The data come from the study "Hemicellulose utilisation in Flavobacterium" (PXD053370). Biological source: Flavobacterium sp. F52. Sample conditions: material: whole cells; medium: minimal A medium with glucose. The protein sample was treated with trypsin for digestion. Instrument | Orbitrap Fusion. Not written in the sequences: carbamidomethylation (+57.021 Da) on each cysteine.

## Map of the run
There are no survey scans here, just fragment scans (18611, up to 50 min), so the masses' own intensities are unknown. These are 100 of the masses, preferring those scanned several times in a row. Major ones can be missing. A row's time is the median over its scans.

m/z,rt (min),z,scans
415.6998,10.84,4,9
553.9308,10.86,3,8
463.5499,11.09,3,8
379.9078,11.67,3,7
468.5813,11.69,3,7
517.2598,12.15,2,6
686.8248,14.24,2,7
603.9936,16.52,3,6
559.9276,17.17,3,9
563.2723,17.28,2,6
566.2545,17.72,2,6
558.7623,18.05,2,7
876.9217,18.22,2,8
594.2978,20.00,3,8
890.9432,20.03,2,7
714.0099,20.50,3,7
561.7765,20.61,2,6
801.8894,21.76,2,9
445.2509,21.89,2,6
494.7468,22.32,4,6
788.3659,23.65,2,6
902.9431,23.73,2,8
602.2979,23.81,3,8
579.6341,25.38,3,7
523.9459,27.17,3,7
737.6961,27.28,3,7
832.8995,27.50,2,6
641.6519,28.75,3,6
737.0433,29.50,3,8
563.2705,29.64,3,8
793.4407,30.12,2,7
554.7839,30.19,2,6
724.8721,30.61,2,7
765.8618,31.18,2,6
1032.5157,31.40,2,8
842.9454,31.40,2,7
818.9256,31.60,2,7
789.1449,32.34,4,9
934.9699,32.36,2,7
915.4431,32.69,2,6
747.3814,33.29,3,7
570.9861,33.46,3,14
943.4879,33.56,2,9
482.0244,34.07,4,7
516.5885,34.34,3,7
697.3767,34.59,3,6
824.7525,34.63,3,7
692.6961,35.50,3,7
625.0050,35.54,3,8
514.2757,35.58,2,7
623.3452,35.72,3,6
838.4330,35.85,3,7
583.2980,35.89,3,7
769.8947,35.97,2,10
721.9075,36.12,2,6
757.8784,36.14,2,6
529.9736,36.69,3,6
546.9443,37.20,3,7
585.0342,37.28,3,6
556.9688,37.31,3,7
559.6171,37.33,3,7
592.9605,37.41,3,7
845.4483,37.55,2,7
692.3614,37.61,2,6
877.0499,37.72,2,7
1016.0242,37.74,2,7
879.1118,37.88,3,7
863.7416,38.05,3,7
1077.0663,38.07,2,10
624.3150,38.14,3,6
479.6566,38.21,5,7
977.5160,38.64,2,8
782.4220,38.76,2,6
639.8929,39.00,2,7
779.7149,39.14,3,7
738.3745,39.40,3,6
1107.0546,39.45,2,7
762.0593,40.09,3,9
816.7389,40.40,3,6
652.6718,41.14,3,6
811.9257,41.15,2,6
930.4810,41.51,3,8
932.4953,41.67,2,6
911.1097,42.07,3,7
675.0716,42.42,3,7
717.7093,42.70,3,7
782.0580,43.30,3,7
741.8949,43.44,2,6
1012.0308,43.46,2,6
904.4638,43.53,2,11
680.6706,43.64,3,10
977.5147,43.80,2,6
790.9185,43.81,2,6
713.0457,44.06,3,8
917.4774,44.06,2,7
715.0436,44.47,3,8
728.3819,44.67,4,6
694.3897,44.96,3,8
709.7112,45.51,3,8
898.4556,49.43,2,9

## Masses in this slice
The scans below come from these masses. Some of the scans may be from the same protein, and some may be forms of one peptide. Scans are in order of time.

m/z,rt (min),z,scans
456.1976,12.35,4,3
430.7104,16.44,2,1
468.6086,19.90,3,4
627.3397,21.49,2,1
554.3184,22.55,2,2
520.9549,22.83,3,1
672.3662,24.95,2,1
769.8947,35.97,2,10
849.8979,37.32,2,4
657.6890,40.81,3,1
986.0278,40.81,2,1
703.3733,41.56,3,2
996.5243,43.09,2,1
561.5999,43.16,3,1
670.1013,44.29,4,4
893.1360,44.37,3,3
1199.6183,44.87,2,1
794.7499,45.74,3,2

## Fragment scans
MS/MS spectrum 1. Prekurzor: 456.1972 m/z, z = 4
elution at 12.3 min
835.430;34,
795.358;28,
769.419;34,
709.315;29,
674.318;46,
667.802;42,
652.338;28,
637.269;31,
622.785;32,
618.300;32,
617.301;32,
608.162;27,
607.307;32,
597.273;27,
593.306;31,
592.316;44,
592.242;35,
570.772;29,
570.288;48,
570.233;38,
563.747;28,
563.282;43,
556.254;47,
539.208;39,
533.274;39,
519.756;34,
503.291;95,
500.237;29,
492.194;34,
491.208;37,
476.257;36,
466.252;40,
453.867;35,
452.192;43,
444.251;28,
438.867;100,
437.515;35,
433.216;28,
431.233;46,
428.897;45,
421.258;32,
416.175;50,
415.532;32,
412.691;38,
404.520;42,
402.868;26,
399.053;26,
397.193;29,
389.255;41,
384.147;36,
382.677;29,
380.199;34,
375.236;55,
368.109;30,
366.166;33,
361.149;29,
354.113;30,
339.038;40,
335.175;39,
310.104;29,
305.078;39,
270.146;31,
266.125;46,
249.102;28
Potential peptides:
1. HELKGDHFM(+15.99)M(+15.99)NDGMK, about even
Peak labels: 556.254 is b9^2, 335.175 is y3, 380.199 is b3, 249.102 is b2-H2O
Likely interfering peptide: MPHQLSGGEQQR, 3+, precursor 456.55. Ions: 431.233 is y3, 607.307 is b5, 617.301 is y5, 674.318 is y6

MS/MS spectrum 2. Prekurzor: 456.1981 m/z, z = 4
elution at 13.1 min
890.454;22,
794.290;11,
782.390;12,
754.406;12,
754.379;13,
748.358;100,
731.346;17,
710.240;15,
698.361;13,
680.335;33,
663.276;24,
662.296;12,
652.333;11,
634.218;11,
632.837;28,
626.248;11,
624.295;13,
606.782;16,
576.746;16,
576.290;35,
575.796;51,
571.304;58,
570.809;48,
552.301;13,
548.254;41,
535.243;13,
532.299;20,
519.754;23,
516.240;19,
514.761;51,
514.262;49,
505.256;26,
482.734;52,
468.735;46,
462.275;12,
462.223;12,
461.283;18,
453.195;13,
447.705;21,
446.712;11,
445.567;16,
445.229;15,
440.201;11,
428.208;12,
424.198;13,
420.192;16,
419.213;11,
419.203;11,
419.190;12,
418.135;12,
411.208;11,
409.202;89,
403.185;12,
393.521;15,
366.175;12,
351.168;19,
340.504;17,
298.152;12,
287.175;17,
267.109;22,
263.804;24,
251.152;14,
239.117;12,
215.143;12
Potential peptides:
1. HELKGDHFMM(+15.99)NDGM(+15.99)K, highly likely
Peak labels: 409.202 is b7^2, 482.734 is b8^2, 548.254 is b9^2, 680.335 is b6, 663.276 is y6-CH4SO, 267.109 is b2, 516.240 is y5-CH4SO, 351.168 is y3, 710.240 is y6-NH3, 239.117 is a2, 440.201 is p-CH4SO^4

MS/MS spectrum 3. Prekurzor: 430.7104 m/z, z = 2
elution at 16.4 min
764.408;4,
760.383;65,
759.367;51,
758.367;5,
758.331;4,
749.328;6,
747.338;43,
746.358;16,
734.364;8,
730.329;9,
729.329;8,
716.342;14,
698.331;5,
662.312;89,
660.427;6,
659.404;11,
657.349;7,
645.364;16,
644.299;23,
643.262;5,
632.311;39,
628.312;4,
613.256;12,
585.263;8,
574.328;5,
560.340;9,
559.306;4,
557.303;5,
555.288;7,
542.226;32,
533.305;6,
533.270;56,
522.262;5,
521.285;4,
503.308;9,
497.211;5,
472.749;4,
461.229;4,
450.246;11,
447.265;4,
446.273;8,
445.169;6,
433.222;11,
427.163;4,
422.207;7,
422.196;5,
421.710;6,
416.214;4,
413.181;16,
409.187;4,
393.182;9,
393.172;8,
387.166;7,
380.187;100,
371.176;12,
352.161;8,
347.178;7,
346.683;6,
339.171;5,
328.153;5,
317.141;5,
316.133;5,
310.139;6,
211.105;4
Potential peptides:
1. TPEWEAK, highly likely
Peak labels: 380.187 is y6^2, 662.312 is y5, 533.270 is y4, 759.367 is y6, 542.226 is internal PEWE, 644.299 is y5-H2O, 413.181 is internal PEW, 371.176 is y6-H2O^2, 613.256 is internal PEWEA, 387.166 is internal WEA, 421.710 is p-H2O^2, 445.169 is internal EWE, 310.139 is b3-H2O, 422.196 is p-NH3^2, 328.153 is b3, 643.262 is b5, 427.163 is internal EWE-H2O

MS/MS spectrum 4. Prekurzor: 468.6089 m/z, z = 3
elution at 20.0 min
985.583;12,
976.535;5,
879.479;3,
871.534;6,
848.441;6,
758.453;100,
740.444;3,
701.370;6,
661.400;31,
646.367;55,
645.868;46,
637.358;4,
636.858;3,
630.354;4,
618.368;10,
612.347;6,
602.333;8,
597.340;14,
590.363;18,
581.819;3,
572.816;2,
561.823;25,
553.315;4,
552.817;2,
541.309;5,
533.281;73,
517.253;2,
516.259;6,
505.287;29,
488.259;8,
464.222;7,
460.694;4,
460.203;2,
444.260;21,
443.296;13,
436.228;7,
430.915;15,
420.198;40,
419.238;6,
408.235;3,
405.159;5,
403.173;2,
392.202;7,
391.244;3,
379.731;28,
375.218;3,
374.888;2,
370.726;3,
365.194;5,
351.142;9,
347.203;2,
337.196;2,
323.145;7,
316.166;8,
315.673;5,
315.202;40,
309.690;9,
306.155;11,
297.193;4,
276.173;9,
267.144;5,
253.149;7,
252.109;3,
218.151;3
Potential peptides:
1. IPAHNIPAFKPAK, almost certain
From: DNA-binding protein HU (BB050_01085, A0A1G5AT11, Flavobacterium anhuiense)
Peak labels: 758.453 is y7, 533.281 is b5, 646.367 is b6, 645.868 is y12^2, 420.198 is internal PAHN, 315.202 is y3, 661.400 is y6, 505.287 is a5, 379.731 is y7^2, 561.823 is y10^2, 444.260 is internal PAFK, 590.363 is y5, 430.915 is y12^3, 597.340 is y11^2, 443.296 is y4, 985.583 is y9, 306.155 is internal PAH, 618.368 is a6, 316.166 is internal PAF, 323.145 is internal AHN, 436.228 is internal AHNI, 419.238 is b4, 871.534 is y8, 516.259 is b5-NH3, 612.347 is internal PAFKPA, 365.194 is internal HNI, 541.309 is internal PAFKP, 267.144 is b5^2, 637.358 is y12-NH3^2, 553.315 is y10-NH3^2, 297.193 is y3-H2O, 391.244 is a4, 252.109 is internal HN, 218.151 is y2

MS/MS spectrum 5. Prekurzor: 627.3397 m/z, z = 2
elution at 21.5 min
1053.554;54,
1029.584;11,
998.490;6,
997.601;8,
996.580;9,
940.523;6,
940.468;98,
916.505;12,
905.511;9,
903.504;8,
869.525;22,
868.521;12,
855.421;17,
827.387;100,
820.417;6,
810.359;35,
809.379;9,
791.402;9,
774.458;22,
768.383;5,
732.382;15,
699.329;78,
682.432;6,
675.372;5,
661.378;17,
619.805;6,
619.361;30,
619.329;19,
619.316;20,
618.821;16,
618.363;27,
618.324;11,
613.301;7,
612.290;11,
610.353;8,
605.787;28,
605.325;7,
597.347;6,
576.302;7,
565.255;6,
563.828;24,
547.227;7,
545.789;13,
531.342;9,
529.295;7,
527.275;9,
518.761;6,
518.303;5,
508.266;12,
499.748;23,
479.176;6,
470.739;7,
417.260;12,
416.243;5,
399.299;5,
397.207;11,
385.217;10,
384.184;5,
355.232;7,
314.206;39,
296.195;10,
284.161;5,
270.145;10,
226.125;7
Potential peptides:
1. TVLLQSSQYSK, almost certain
From: Gliding-associated putative ABC transporter substrate-binding component GldG (SAMN02927916_3497, A0ABY0LZ48, Flavobacterium anhuiense)
Peak labels: 827.387 is y7, 940.468 is y8, 699.329 is y6, 1053.554 is y9, 314.206 is b3, 810.359 is y7-NH3, 619.329 is p-NH3^2+i, 618.821 is p-NH3^2, 397.207 is y3, 296.195 is b3-H2O, 527.275 is y9^2, 809.379 is y7-H2O, 470.739 is y8^2, 355.232 is internal LLQ

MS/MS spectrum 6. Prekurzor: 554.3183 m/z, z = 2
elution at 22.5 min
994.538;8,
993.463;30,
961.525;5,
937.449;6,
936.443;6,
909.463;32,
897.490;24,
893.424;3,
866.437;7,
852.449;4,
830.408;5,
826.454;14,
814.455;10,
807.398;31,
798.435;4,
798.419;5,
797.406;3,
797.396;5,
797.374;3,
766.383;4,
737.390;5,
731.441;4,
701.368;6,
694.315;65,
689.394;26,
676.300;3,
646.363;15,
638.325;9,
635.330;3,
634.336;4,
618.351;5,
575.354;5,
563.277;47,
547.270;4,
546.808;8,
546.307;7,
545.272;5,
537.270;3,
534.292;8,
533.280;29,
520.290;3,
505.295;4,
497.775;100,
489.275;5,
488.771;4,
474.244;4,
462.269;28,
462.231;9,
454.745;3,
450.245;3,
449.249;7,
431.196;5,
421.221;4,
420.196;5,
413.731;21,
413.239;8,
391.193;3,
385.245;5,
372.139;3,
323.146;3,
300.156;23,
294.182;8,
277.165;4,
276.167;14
Relative to scan 4, the neutral mass is about 296.18 Da lighter. The peaks in common include that scan's b5 and b6. Moved by the same mass, divided by the ion's charge: that scan's y5 to 294.182 (y2 here), y7 to 462.269 (y4 here), y8 to 575.354 (y5 here), y9 to 689.394 (y6 here), y10^2 to 413.731 (y7^2 here).
Potential peptides:
1. IPAHNIPAFK, almost certain
From: DNA-binding protein HU (BB050_01085, A0A1G5AT11, Flavobacterium anhuiense)
Peak labels: 497.775 is y9^2, 533.280 is b5, 462.269 is y4, 689.394 is y6, 897.490 is y8, 413.731 is y7^2, 646.363 is b6, 826.454 is y7, 814.455 is b8, 294.182 is y2, 994.538 is y9, 449.249 is y8^2, 961.525 is b9, 575.354 is y5, 420.196 is internal PAHN, 323.146 is internal AHN

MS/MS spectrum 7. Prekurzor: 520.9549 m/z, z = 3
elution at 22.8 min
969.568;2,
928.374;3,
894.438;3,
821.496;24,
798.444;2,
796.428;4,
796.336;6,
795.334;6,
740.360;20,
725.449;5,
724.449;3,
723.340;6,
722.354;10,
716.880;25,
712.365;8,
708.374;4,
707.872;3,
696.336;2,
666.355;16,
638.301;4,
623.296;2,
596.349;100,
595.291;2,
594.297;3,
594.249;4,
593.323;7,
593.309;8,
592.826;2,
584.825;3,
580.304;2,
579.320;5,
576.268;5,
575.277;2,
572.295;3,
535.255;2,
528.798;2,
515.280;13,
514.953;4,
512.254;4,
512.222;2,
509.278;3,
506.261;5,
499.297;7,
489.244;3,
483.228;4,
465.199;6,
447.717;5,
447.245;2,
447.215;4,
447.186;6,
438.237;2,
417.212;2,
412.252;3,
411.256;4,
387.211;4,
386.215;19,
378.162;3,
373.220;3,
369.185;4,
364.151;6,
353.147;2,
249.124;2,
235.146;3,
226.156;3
Potential peptides:
1. KTFESFPKPLPNR, almost certain
From: Dihydrofolate reductase (EJB19_10150, A0AA94JPZ9, Flavobacterium columnare)
Peak labels: 596.349 is y5, 716.880 is y12^2, 821.496 is y7, 740.360 is b6, 386.215 is y3, 666.355 is y11^2, 515.280 is p-NH3^3, 722.354 is b6-H2O, 712.365 is a6, 499.297 is y4, 723.340 is b6-NH3, 364.151 is internal FES, 465.199 is internal TFES, 576.268 is b5-NH3, 506.261 is b4, 579.320 is y5-NH3, 411.256 is y7^2, 369.185 is y3-NH3, 514.953 is p-H2O^3, 708.374 is y12-NH3^2, 226.156 is internal PK, 724.449 is y6, 707.872 is y12-H2O^2, 373.220 is internal FPK, 575.277 is b5-H2O, 249.124 is internal TF, 592.826 is y10^2

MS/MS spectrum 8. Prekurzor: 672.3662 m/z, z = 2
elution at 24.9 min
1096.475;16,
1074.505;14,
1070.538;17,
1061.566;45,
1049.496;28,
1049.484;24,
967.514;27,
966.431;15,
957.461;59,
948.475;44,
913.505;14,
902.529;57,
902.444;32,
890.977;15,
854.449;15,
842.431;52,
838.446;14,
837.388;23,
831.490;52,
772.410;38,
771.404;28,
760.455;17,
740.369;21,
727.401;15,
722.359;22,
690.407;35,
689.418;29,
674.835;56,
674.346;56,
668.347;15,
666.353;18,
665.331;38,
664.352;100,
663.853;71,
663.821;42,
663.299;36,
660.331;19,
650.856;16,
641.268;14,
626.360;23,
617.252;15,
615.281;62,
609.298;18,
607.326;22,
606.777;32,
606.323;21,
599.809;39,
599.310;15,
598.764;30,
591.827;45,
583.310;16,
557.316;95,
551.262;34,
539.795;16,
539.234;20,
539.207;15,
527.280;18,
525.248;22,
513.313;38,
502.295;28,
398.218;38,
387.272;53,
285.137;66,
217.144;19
Potential peptides:
1. RAEVGITDDLVR, highly likely
From: Cystathionine gamma-lyase (NU08_1694, A0A444W0Z2, Flavobacterium anhuiense)
Peak labels: 664.352 is p-NH3^2+i, 663.853 is p-NH3^2, 957.461 is b9, 387.272 is y3, 842.431 is b8, 502.295 is y4, 626.360 is b6, 1070.538 is b10, 599.310 is y5-H2O, 727.401 is b7

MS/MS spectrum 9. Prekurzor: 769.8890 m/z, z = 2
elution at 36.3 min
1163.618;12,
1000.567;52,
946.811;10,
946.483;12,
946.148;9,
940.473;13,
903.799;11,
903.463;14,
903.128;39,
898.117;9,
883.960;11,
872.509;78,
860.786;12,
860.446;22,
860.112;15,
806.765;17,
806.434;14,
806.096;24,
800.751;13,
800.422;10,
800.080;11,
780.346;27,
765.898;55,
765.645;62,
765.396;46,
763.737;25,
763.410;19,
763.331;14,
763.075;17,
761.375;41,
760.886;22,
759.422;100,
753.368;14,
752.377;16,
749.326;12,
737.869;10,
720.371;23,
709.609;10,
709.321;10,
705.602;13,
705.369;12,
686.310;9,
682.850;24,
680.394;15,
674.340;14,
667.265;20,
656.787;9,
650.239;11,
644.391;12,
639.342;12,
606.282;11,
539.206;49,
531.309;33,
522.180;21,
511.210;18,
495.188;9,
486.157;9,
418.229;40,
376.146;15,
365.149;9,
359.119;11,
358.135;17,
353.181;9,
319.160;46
Potential peptides:
1. SSSNYQIDLLVGDK, almost certain
From: Uncharacterized protein (SAMN02927916_4549, A0ABY0M408, Flavobacterium anhuiense)
Peak labels: 759.422 is y7, 872.509 is y8, 1000.567 is y9, 539.206 is b5, 319.160 is y3, 761.375 is p-NH3^2, 418.229 is y4, 531.309 is y5, 780.346 is b7, 682.850 is y12^2, 760.886 is p-H2O^2, 522.180 is b5-NH3, 667.265 is b6, 511.210 is a5, 358.135 is b4-H2O, 376.146 is b4, 763.331 is b7-NH3, 674.340 is y12-NH3^2, 644.391 is y6, 1163.618 is y10, 639.342 is y11^2, 359.119 is b4-NH3, 650.239 is b6-NH3

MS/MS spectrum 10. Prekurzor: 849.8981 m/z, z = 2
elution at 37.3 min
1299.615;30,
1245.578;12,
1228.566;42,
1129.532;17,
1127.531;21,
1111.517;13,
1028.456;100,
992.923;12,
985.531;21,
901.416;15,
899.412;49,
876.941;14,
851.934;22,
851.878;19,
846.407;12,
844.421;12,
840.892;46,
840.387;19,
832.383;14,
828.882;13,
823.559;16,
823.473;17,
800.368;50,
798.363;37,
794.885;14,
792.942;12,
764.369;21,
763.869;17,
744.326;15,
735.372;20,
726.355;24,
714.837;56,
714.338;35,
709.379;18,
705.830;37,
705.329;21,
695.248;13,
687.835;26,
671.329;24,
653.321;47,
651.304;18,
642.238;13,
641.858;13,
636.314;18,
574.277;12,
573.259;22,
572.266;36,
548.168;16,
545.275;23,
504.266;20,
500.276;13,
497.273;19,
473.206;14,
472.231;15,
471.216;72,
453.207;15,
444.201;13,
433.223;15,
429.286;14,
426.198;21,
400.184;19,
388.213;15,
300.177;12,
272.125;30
Potential peptides:
1. GDVQATVETFM(+15.99)EEVK, almost certain
From: DNA-binding protein HU (BB050_01085, A0A1G5AT11, Flavobacterium anhuiense)
Peak labels: 1028.456 is y8, 471.216 is b5, 714.837 is y12^2+i, 800.368 is b8, 899.412 is y7, 653.321 is b7-H2O, 840.892 is p-H2O^2, 1228.566 is y10, 798.363 is y6, 705.830 is y12-NH3^2, 572.266 is b6, 714.338 is y12^2, 272.125 is b3, 1299.615 is y11, 671.329 is b7, 764.369 is y13^2+i, 705.329 is y12-H2O^2, 1127.531 is y9, 504.266 is y4, 400.184 is b4, 651.304 is y5, 763.869 is y13^2, 901.416 is b9, 453.207 is b5-H2O

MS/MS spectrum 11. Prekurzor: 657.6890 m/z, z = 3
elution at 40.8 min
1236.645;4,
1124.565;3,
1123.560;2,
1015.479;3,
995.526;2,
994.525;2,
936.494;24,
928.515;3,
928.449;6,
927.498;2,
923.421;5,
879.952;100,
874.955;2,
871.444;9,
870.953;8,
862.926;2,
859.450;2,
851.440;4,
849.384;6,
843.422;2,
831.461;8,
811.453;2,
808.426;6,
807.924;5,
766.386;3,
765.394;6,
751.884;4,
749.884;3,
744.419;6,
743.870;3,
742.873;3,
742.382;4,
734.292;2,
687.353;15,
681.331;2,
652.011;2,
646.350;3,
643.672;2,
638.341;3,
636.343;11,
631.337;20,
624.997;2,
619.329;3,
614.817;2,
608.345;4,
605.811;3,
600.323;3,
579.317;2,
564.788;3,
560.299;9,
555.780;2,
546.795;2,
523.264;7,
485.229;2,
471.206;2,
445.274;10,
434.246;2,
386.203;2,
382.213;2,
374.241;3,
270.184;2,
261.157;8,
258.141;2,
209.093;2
Potential peptides:
1. VIGSIQHLEYSIADAINK, almost certain
From: Gliding-associated putative ABC transporter substrate-binding component GldG (SAMN02927916_3497, A0ABY0LZ48, Flavobacterium anhuiense)
Peak labels: 879.952 is y16^2, 936.494 is y17^2, 631.337 is y6, 687.353 is y12^2, 445.274 is y4, 871.444 is y16-NH3^2, 560.299 is y5, 870.953 is y16-H2O^2, 831.461 is y8, 261.157 is y2, 744.419 is y7, 808.426 is y14^2+i, 807.924 is y14^2, 1236.645 is y11, 742.382 is y13-H2O^2, 851.440 is y15^2, 1124.565 is y10+i, 742.873 is y13-NH3^2, 605.811 is b11-NH3^2, 374.241 is y3, 995.526 is y9+i, 652.011 is p-NH3^3, 386.203 is internal GSIQ, 994.525 is y9, 1123.560 is y10, 270.184 is b3, 927.498 is y17-H2O^2

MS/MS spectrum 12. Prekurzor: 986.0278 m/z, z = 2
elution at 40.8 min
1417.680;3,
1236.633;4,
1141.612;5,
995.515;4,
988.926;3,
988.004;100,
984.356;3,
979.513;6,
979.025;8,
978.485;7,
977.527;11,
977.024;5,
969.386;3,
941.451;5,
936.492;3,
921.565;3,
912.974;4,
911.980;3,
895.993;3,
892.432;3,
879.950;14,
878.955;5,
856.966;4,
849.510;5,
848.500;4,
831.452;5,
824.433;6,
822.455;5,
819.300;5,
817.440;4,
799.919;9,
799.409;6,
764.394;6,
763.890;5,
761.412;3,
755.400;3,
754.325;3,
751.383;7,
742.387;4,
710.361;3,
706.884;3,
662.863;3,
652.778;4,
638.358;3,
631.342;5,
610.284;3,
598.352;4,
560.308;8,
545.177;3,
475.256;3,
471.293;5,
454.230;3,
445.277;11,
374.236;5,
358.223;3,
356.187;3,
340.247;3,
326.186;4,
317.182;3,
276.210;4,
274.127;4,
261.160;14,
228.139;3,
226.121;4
Same neutral mass as scan 11, in a different charge state and at about the same time. Recurring here: scan 11's y3, y4, y5, y6, y8, y11, y16^2 and y17^2.
Potential peptides:
1. VIGSIQHLEYSIADAINK, almost certain
From: Gliding-associated putative ABC transporter substrate-binding component GldG (SAMN02927916_3497, A0ABY0LZ48, Flavobacterium anhuiense)
Peak labels: 879.950 is y16^2, 261.160 is y2, 977.527 is b9, 445.277 is y4, 560.308 is y5, 751.383 is y13^2, 799.409 is b15^2, 764.394 is b14^2+i, 763.890 is b14^2, 374.236 is y3, 831.452 is y8, 977.024 is p-H2O^2, 849.510 is b8+i, 631.342 is y6, 848.500 is b8, 598.352 is b6, 1236.633 is y11, 742.387 is y13-H2O^2, 912.974 is b17^2, 936.492 is y17^2

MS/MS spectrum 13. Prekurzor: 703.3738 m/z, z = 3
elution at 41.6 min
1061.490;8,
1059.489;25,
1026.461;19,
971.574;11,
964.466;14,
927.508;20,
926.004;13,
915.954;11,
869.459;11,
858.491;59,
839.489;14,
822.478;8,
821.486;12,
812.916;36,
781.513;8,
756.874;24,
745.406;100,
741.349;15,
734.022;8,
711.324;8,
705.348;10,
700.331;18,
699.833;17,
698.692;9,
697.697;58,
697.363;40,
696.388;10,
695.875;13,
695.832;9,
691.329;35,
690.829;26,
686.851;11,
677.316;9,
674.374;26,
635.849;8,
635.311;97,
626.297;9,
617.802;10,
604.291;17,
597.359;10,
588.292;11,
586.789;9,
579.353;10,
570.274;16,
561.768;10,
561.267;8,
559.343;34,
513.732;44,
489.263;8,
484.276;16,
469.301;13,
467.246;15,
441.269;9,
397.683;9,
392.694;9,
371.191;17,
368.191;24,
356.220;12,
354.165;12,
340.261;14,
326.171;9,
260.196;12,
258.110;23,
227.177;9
Potential peptides:
1. QEILLLEPIGGGFHN(+0.98)GGDLK, almost certain
From: Por secretion system C-terminal sorting domain-containing protein (SAMN02927916_2389, A0ABY0LQU3, Flavobacterium anhuiense)
Peak labels: 635.311 is y13^2, 697.697 is p-NH3^3, 697.363 is p-H2O^3, 812.916 is y16^2, 691.329 is y14-H2O^2+i, 690.829 is y14-H2O^2, 1059.489 is y11, 258.110 is b2, 700.331 is y14^2+i, 371.191 is b3, 604.291 is y6, 699.833 is y14^2, 484.276 is b4, 467.246 is b4-NH3, 741.349 is y7, 340.261 is internal ILL, 839.489 is b7, 469.301 is internal EILL, 926.004 is y18^2, 260.196 is y2, 354.165 is b3-NH3, 356.220 is internal EIL, 869.459 is y17^2, 915.954 is b18-H2O^2, 579.353 is b5-H2O, 597.359 is b5, 586.789 is y12^2, 489.263 is y5

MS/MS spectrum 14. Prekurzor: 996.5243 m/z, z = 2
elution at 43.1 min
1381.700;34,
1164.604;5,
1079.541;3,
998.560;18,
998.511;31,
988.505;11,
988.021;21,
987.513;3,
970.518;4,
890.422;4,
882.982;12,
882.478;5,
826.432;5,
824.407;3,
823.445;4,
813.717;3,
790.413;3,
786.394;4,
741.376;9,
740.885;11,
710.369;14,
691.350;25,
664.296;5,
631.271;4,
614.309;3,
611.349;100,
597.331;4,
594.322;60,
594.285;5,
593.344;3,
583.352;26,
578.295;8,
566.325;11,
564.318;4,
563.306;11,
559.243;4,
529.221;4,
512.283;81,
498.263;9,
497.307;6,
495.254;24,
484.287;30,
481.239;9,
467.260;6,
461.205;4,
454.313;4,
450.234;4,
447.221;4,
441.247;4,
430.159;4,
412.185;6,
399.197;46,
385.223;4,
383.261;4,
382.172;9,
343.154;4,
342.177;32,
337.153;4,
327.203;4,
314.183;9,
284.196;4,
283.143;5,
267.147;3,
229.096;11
Potential peptides:
1. NNIGIVPQDAFLFSDTIK, almost certain
From: Multidrug resistance ABC transporter ATP-binding/permease protein YheI (yheI, A0AAC9GGL2, Flavobacterium anhuiense)
Peak labels: 611.349 is b6, 512.283 is b5, 594.322 is b6-NH3, 399.197 is b4, 1381.700 is y12, 342.177 is b3, 484.287 is a5, 583.352 is a6, 691.350 is y12^2, 495.254 is b5-NH3, 988.021 is p-NH3^2, 710.369 is y6, 563.306 is y5, 740.885 is y13^2, 229.096 is b2, 382.172 is b4-NH3, 314.183 is a3, 882.478 is y16^2, 383.261 is internal IGIV, 447.221 is internal DAFL, 823.445 is y7, 284.196 is internal IGI, 970.518 is y8, 593.344 is b6-H2O, 987.513 is p-H2O^2

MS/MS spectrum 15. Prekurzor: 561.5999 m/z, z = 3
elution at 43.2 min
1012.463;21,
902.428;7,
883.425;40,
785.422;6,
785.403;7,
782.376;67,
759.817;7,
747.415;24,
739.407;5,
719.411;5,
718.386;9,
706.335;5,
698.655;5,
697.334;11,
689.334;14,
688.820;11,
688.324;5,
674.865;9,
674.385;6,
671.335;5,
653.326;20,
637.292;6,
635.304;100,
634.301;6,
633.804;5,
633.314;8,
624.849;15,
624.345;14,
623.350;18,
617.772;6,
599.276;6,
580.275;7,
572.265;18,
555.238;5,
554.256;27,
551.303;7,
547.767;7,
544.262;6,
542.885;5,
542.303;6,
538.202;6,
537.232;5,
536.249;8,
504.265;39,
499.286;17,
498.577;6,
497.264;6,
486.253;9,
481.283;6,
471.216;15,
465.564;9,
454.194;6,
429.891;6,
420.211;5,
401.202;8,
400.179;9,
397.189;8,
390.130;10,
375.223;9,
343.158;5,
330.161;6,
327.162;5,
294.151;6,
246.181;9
Relative to scan 10, this peptide measures about 16.00 Da lighter. Shared peaks include scan 10's b4, b5, b6, b7 and y4. Moved by the same mass, divided by the ion's charge: scan 10's y5 to 635.304, y6 to 782.376, y7 to 883.425, y8 to 1012.463, y12^2 to 706.335.
Potential peptides:
1. GDVQATVETFMEEVK, almost certain
From: DNA-binding protein HU (BB050_01085, A0A1G5AT11, Flavobacterium anhuiense)
Peak labels: 635.304 is y5, 782.376 is y6, 883.425 is y7, 504.265 is y4, 554.256 is b6-H2O, 1012.463 is y8, 653.326 is b7-H2O, 572.265 is b6, 471.216 is b5, 697.334 is y12-H2O^2, 390.130 is internal MEE, 246.181 is y2, 400.179 is b4, 486.253 is y4-H2O, 375.223 is y3, 633.314 is y11-H2O^2, 401.202 is internal ATVE, 454.194 is b5-NH3, 634.301 is y11-NH3^2+i, 671.335 is b7, 555.238 is b6-NH3, 706.335 is y12^2, 633.804 is y11-NH3^2, 343.158 is internal DVQ

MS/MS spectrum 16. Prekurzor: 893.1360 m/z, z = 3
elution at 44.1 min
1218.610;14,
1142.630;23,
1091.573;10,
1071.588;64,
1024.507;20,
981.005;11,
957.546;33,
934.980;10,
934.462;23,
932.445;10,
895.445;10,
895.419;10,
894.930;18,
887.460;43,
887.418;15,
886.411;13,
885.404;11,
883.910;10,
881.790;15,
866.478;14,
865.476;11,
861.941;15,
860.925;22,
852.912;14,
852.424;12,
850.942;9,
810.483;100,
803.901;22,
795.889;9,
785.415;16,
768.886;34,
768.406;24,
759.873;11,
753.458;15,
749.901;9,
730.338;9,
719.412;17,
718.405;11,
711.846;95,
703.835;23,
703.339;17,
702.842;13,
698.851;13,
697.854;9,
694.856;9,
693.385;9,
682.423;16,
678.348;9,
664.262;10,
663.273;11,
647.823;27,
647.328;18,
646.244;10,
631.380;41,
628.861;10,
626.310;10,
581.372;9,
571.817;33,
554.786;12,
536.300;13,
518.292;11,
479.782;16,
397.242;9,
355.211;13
Potential peptides:
1. KIEFLSFNEANELANFGATILHAK, almost certain
Peak labels: 810.483 is y8, 711.846 is b12^2, 1071.588 is y10, 887.460 is p-NH3^3, 631.380 is b5, 957.546 is y9, 571.817 is y11^2, 934.462 is b16^2, 1142.630 is y11, 703.835 is b12-NH3^2+i, 803.901 is b14^2, 860.925 is b15^2, 647.328 is b11^2, 703.339 is b12-NH3^2, 682.423 is y6, 785.415 is y15^2, 753.458 is y7, 1218.610 is y22^2, 536.300 is y10^2, 355.211 is y3, 702.842 is b12-H2O^2, 852.424 is b15-NH3^2, 554.786 is b9^2, 759.873 is b13-NH3^2, 718.405 is b6, 518.292 is b4, 865.476 is b7, 581.372 is y5, 749.901 is y14^2

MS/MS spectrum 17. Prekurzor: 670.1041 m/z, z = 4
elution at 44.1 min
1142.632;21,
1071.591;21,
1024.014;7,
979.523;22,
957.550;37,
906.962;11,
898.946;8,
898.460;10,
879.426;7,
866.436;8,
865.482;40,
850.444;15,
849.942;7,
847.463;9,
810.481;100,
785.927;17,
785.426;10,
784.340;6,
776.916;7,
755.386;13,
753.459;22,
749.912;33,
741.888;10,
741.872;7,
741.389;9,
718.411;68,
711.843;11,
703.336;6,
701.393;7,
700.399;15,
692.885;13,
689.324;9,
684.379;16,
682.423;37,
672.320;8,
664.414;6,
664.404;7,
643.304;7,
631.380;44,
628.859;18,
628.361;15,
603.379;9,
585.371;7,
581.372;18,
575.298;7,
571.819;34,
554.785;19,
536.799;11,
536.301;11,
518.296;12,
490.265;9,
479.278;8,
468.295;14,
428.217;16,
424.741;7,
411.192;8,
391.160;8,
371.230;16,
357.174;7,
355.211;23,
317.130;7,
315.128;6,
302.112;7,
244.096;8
Same neutral mass as scan 16, at another charge and at about the same time. Shared peaks include that scan's y8, y9, y10, y10^2, y11, y11^2, y14^2 and y15^2.
Potential peptides:
1. KIEFLSFNEANELANFGATILHAK, almost certain
Peak labels: 810.481 is y8, 718.411 is b6, 631.380 is b5, 865.482 is b7, 957.550 is y9, 682.423 is y6, 571.819 is y11^2, 749.912 is y14^2, 355.211 is y3, 979.523 is b8, 753.459 is y7, 1142.632 is y11, 1071.591 is y10, 554.785 is b9^2, 628.859 is y12^2+i, 581.372 is y5, 785.927 is y15^2+i, 371.230 is b3, 428.217 is internal ANEL, 700.399 is b6-H2O, 628.361 is y12^2, 850.444 is y23^3, 468.295 is y4, 692.885 is y13^2, 518.296 is b4, 536.799 is y10^2+i, 711.843 is b12^2, 536.301 is y10^2, 906.962 is y17^2, 785.426 is y15^2, 898.460 is y17-NH3^2, 741.888 is y14-NH3^2+i, 490.265 is b8^2, 741.389 is y14-NH3^2, 847.463 is b7-H2O, 391.160 is internal FNE, 479.278 is y9^2, 849.942 is y16^2, 776.916 is y15-NH3^2, 701.393 is b6-NH3, 1024.014 is y19^2, 357.174 is internal NEL, 664.414 is y6-H2O, 315.128 is internal NEA, 703.336 is b12-NH3^2

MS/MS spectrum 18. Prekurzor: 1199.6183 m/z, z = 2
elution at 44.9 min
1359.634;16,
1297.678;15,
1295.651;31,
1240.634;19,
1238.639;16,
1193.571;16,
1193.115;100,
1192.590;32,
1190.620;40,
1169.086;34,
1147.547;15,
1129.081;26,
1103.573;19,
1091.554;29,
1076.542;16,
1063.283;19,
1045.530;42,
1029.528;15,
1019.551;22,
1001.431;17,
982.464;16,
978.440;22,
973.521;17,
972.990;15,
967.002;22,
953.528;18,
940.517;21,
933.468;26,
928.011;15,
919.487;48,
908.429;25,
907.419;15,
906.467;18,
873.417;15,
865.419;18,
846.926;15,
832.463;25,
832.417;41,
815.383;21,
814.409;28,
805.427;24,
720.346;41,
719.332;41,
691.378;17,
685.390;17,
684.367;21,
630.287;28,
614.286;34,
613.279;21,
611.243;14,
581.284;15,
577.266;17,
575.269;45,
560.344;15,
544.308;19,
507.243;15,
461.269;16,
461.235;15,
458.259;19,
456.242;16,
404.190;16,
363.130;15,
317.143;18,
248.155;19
Potential peptides:
1. M(+15.99)NTITAAITAVGGYVPDFVLSNK, highly likely
Peak labels: 919.487 is y8, 719.332 is b7, 832.417 is b8, 1190.620 is p-H2O^2, 1295.651 is y12, 814.409 is b8-H2O, 630.287 is b6-H2O, 933.468 is b9, 815.383 is b8-NH3, 1103.573 is b11, 577.266 is b5, 1238.639 is y11, 461.269 is y4, 363.130 is b3, 560.344 is y5

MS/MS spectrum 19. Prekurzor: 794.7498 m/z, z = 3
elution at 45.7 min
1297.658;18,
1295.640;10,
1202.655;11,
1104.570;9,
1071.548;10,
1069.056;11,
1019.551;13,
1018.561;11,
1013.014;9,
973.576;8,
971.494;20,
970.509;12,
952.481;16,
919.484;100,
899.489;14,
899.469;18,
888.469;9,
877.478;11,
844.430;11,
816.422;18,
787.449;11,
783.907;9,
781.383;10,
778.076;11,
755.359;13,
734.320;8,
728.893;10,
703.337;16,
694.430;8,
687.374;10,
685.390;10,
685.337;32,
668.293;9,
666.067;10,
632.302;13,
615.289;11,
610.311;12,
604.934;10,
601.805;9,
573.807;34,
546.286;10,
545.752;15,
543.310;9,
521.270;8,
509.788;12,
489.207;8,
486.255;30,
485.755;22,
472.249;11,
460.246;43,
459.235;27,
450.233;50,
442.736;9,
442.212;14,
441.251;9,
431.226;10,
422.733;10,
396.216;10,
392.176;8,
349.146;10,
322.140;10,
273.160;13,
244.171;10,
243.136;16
Against scan 18, this peptide measures about 15.99 Da lighter. Recurring here: scan 18's y8 and y12. Shifted by that mass: that scan's b7 to 703.337, b8 to 816.422.
Potential peptides:
1. MNTITAAITAVGGYVPDFVLSNK, highly likely
Peak labels: 919.484 is y8, 460.246 is y8^2, 685.337 is b7-H2O, 971.494 is b10-NH3, 816.422 is b8, 899.469 is b9-H2O, 703.337 is b7, 442.212 is b4-H2O, 632.302 is b6, 970.509 is b10-H2O, 509.788 is y9^2, 1018.561 is y9, 1069.056 is y21^2, 1295.640 is y12, 783.907 is y15^2, 543.310 is y5-NH3

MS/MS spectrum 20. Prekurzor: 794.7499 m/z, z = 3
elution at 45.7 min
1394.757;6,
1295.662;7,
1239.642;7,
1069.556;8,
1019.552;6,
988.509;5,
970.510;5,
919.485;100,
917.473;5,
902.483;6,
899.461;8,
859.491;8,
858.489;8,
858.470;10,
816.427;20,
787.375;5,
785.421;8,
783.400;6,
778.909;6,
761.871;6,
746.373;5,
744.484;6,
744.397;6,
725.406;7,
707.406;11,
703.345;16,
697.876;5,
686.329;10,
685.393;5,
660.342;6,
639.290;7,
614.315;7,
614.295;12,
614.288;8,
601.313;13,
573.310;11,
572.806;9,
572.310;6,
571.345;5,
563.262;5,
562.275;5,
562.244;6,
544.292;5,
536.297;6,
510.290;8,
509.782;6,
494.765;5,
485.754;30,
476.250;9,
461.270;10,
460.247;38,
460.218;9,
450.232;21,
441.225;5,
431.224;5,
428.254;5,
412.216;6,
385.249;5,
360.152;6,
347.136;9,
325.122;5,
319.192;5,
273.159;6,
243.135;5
The same precursor as scan 19 and at about the same time. The peaks in common include scan 19's b7, b8, y8, y8^2, y9^2 and y12.
Potential peptides:
1. MNTITAAITAVGGYVPDFVLSNK, almost certain
Peak labels: 919.485 is y8, 460.247 is y8^2, 816.427 is b8, 703.345 is b7, 614.295 is b6-H2O, 707.406 is y6, 461.270 is y4, 460.218 is b4, 347.136 is b3, 1069.556 is b11-H2O, 899.461 is b9-H2O, 1295.662 is y12, 509.782 is y9^2, 572.310 is internal PDFVL, 902.483 is y18-H2O^2, 360.152 is internal PDF, 988.509 is b10, 970.510 is b10-H2O, 697.876 is y13^2, 917.473 is b9

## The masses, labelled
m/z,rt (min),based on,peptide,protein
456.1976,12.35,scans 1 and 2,HELKGDHFMM(+15.99)NDGM(+15.99)K,-
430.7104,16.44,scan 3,TPEWEAK,-
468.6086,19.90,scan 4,IPAHNIPAFKPAK,DNA-binding protein HU (A0A1G5AT11)
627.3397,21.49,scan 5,TVLLQSSQYSK,Gliding-associated putative ABC transporter substrate-binding component GldG (A0ABY0LZ48)
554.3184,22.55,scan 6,IPAHNIPAFK,DNA-binding protein HU (A0A1G5AT11)
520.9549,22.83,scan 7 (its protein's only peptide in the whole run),KTFESFPKPLPNR,Dihydrofolate reductase (A0AA94JPZ9) (rests on one peptide)
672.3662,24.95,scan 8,RAEVGITDDLVR,Cystathionine gamma-lyase (A0A444W0Z2)
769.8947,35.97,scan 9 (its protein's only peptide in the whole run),SSSNYQIDLLVGDK,Uncharacterized protein (A0ABY0M408) (rests on one peptide)
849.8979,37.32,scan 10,GDVQATVETFM(+15.99)EEVK,DNA-binding protein HU (A0A1G5AT11)
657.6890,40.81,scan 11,VIGSIQHLEYSIADAINK,Gliding-associated putative ABC transporter substrate-binding component GldG (A0ABY0LZ48)
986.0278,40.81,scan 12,VIGSIQHLEYSIADAINK,Gliding-associated putative ABC transporter substrate-binding component GldG (A0ABY0LZ48)
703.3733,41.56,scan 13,QEILLLEPIGGGFHN(+0.98)GGDLK,Por secretion system C-terminal sorting domain-containing protein (A0ABY0LQU3)
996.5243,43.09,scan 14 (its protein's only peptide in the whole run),NNIGIVPQDAFLFSDTIK,yheI (rests on one peptide)
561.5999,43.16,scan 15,GDVQATVETFMEEVK,DNA-binding protein HU (A0A1G5AT11)
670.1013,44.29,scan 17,KIEFLSFNEANELANFGATILHAK,-
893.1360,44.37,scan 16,KIEFLSFNEANELANFGATILHAK,-
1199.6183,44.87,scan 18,M(+15.99)NTITAAITAVGGYVPDFVLSNK,-
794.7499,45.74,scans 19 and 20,MNTITAAITAVGGYVPDFVLSNK,-

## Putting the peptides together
- Scans 4, 6, 10 and 15: 3 peptides of DNA-binding protein HU (BB050_01085, A0A1G5AT11, Flavobacterium anhuiense). These scans cover residues 19-33 and 71-83 of its 96 residues.
- Scans 5, 11 and 12: 2 peptides of Gliding-associated putative ABC transporter substrate-binding component GldG (SAMN02927916_3497, A0ABY0LZ48, Flavobacterium anhuiense). These scans cover residues 167-184 and 383-393 of its 561 residues.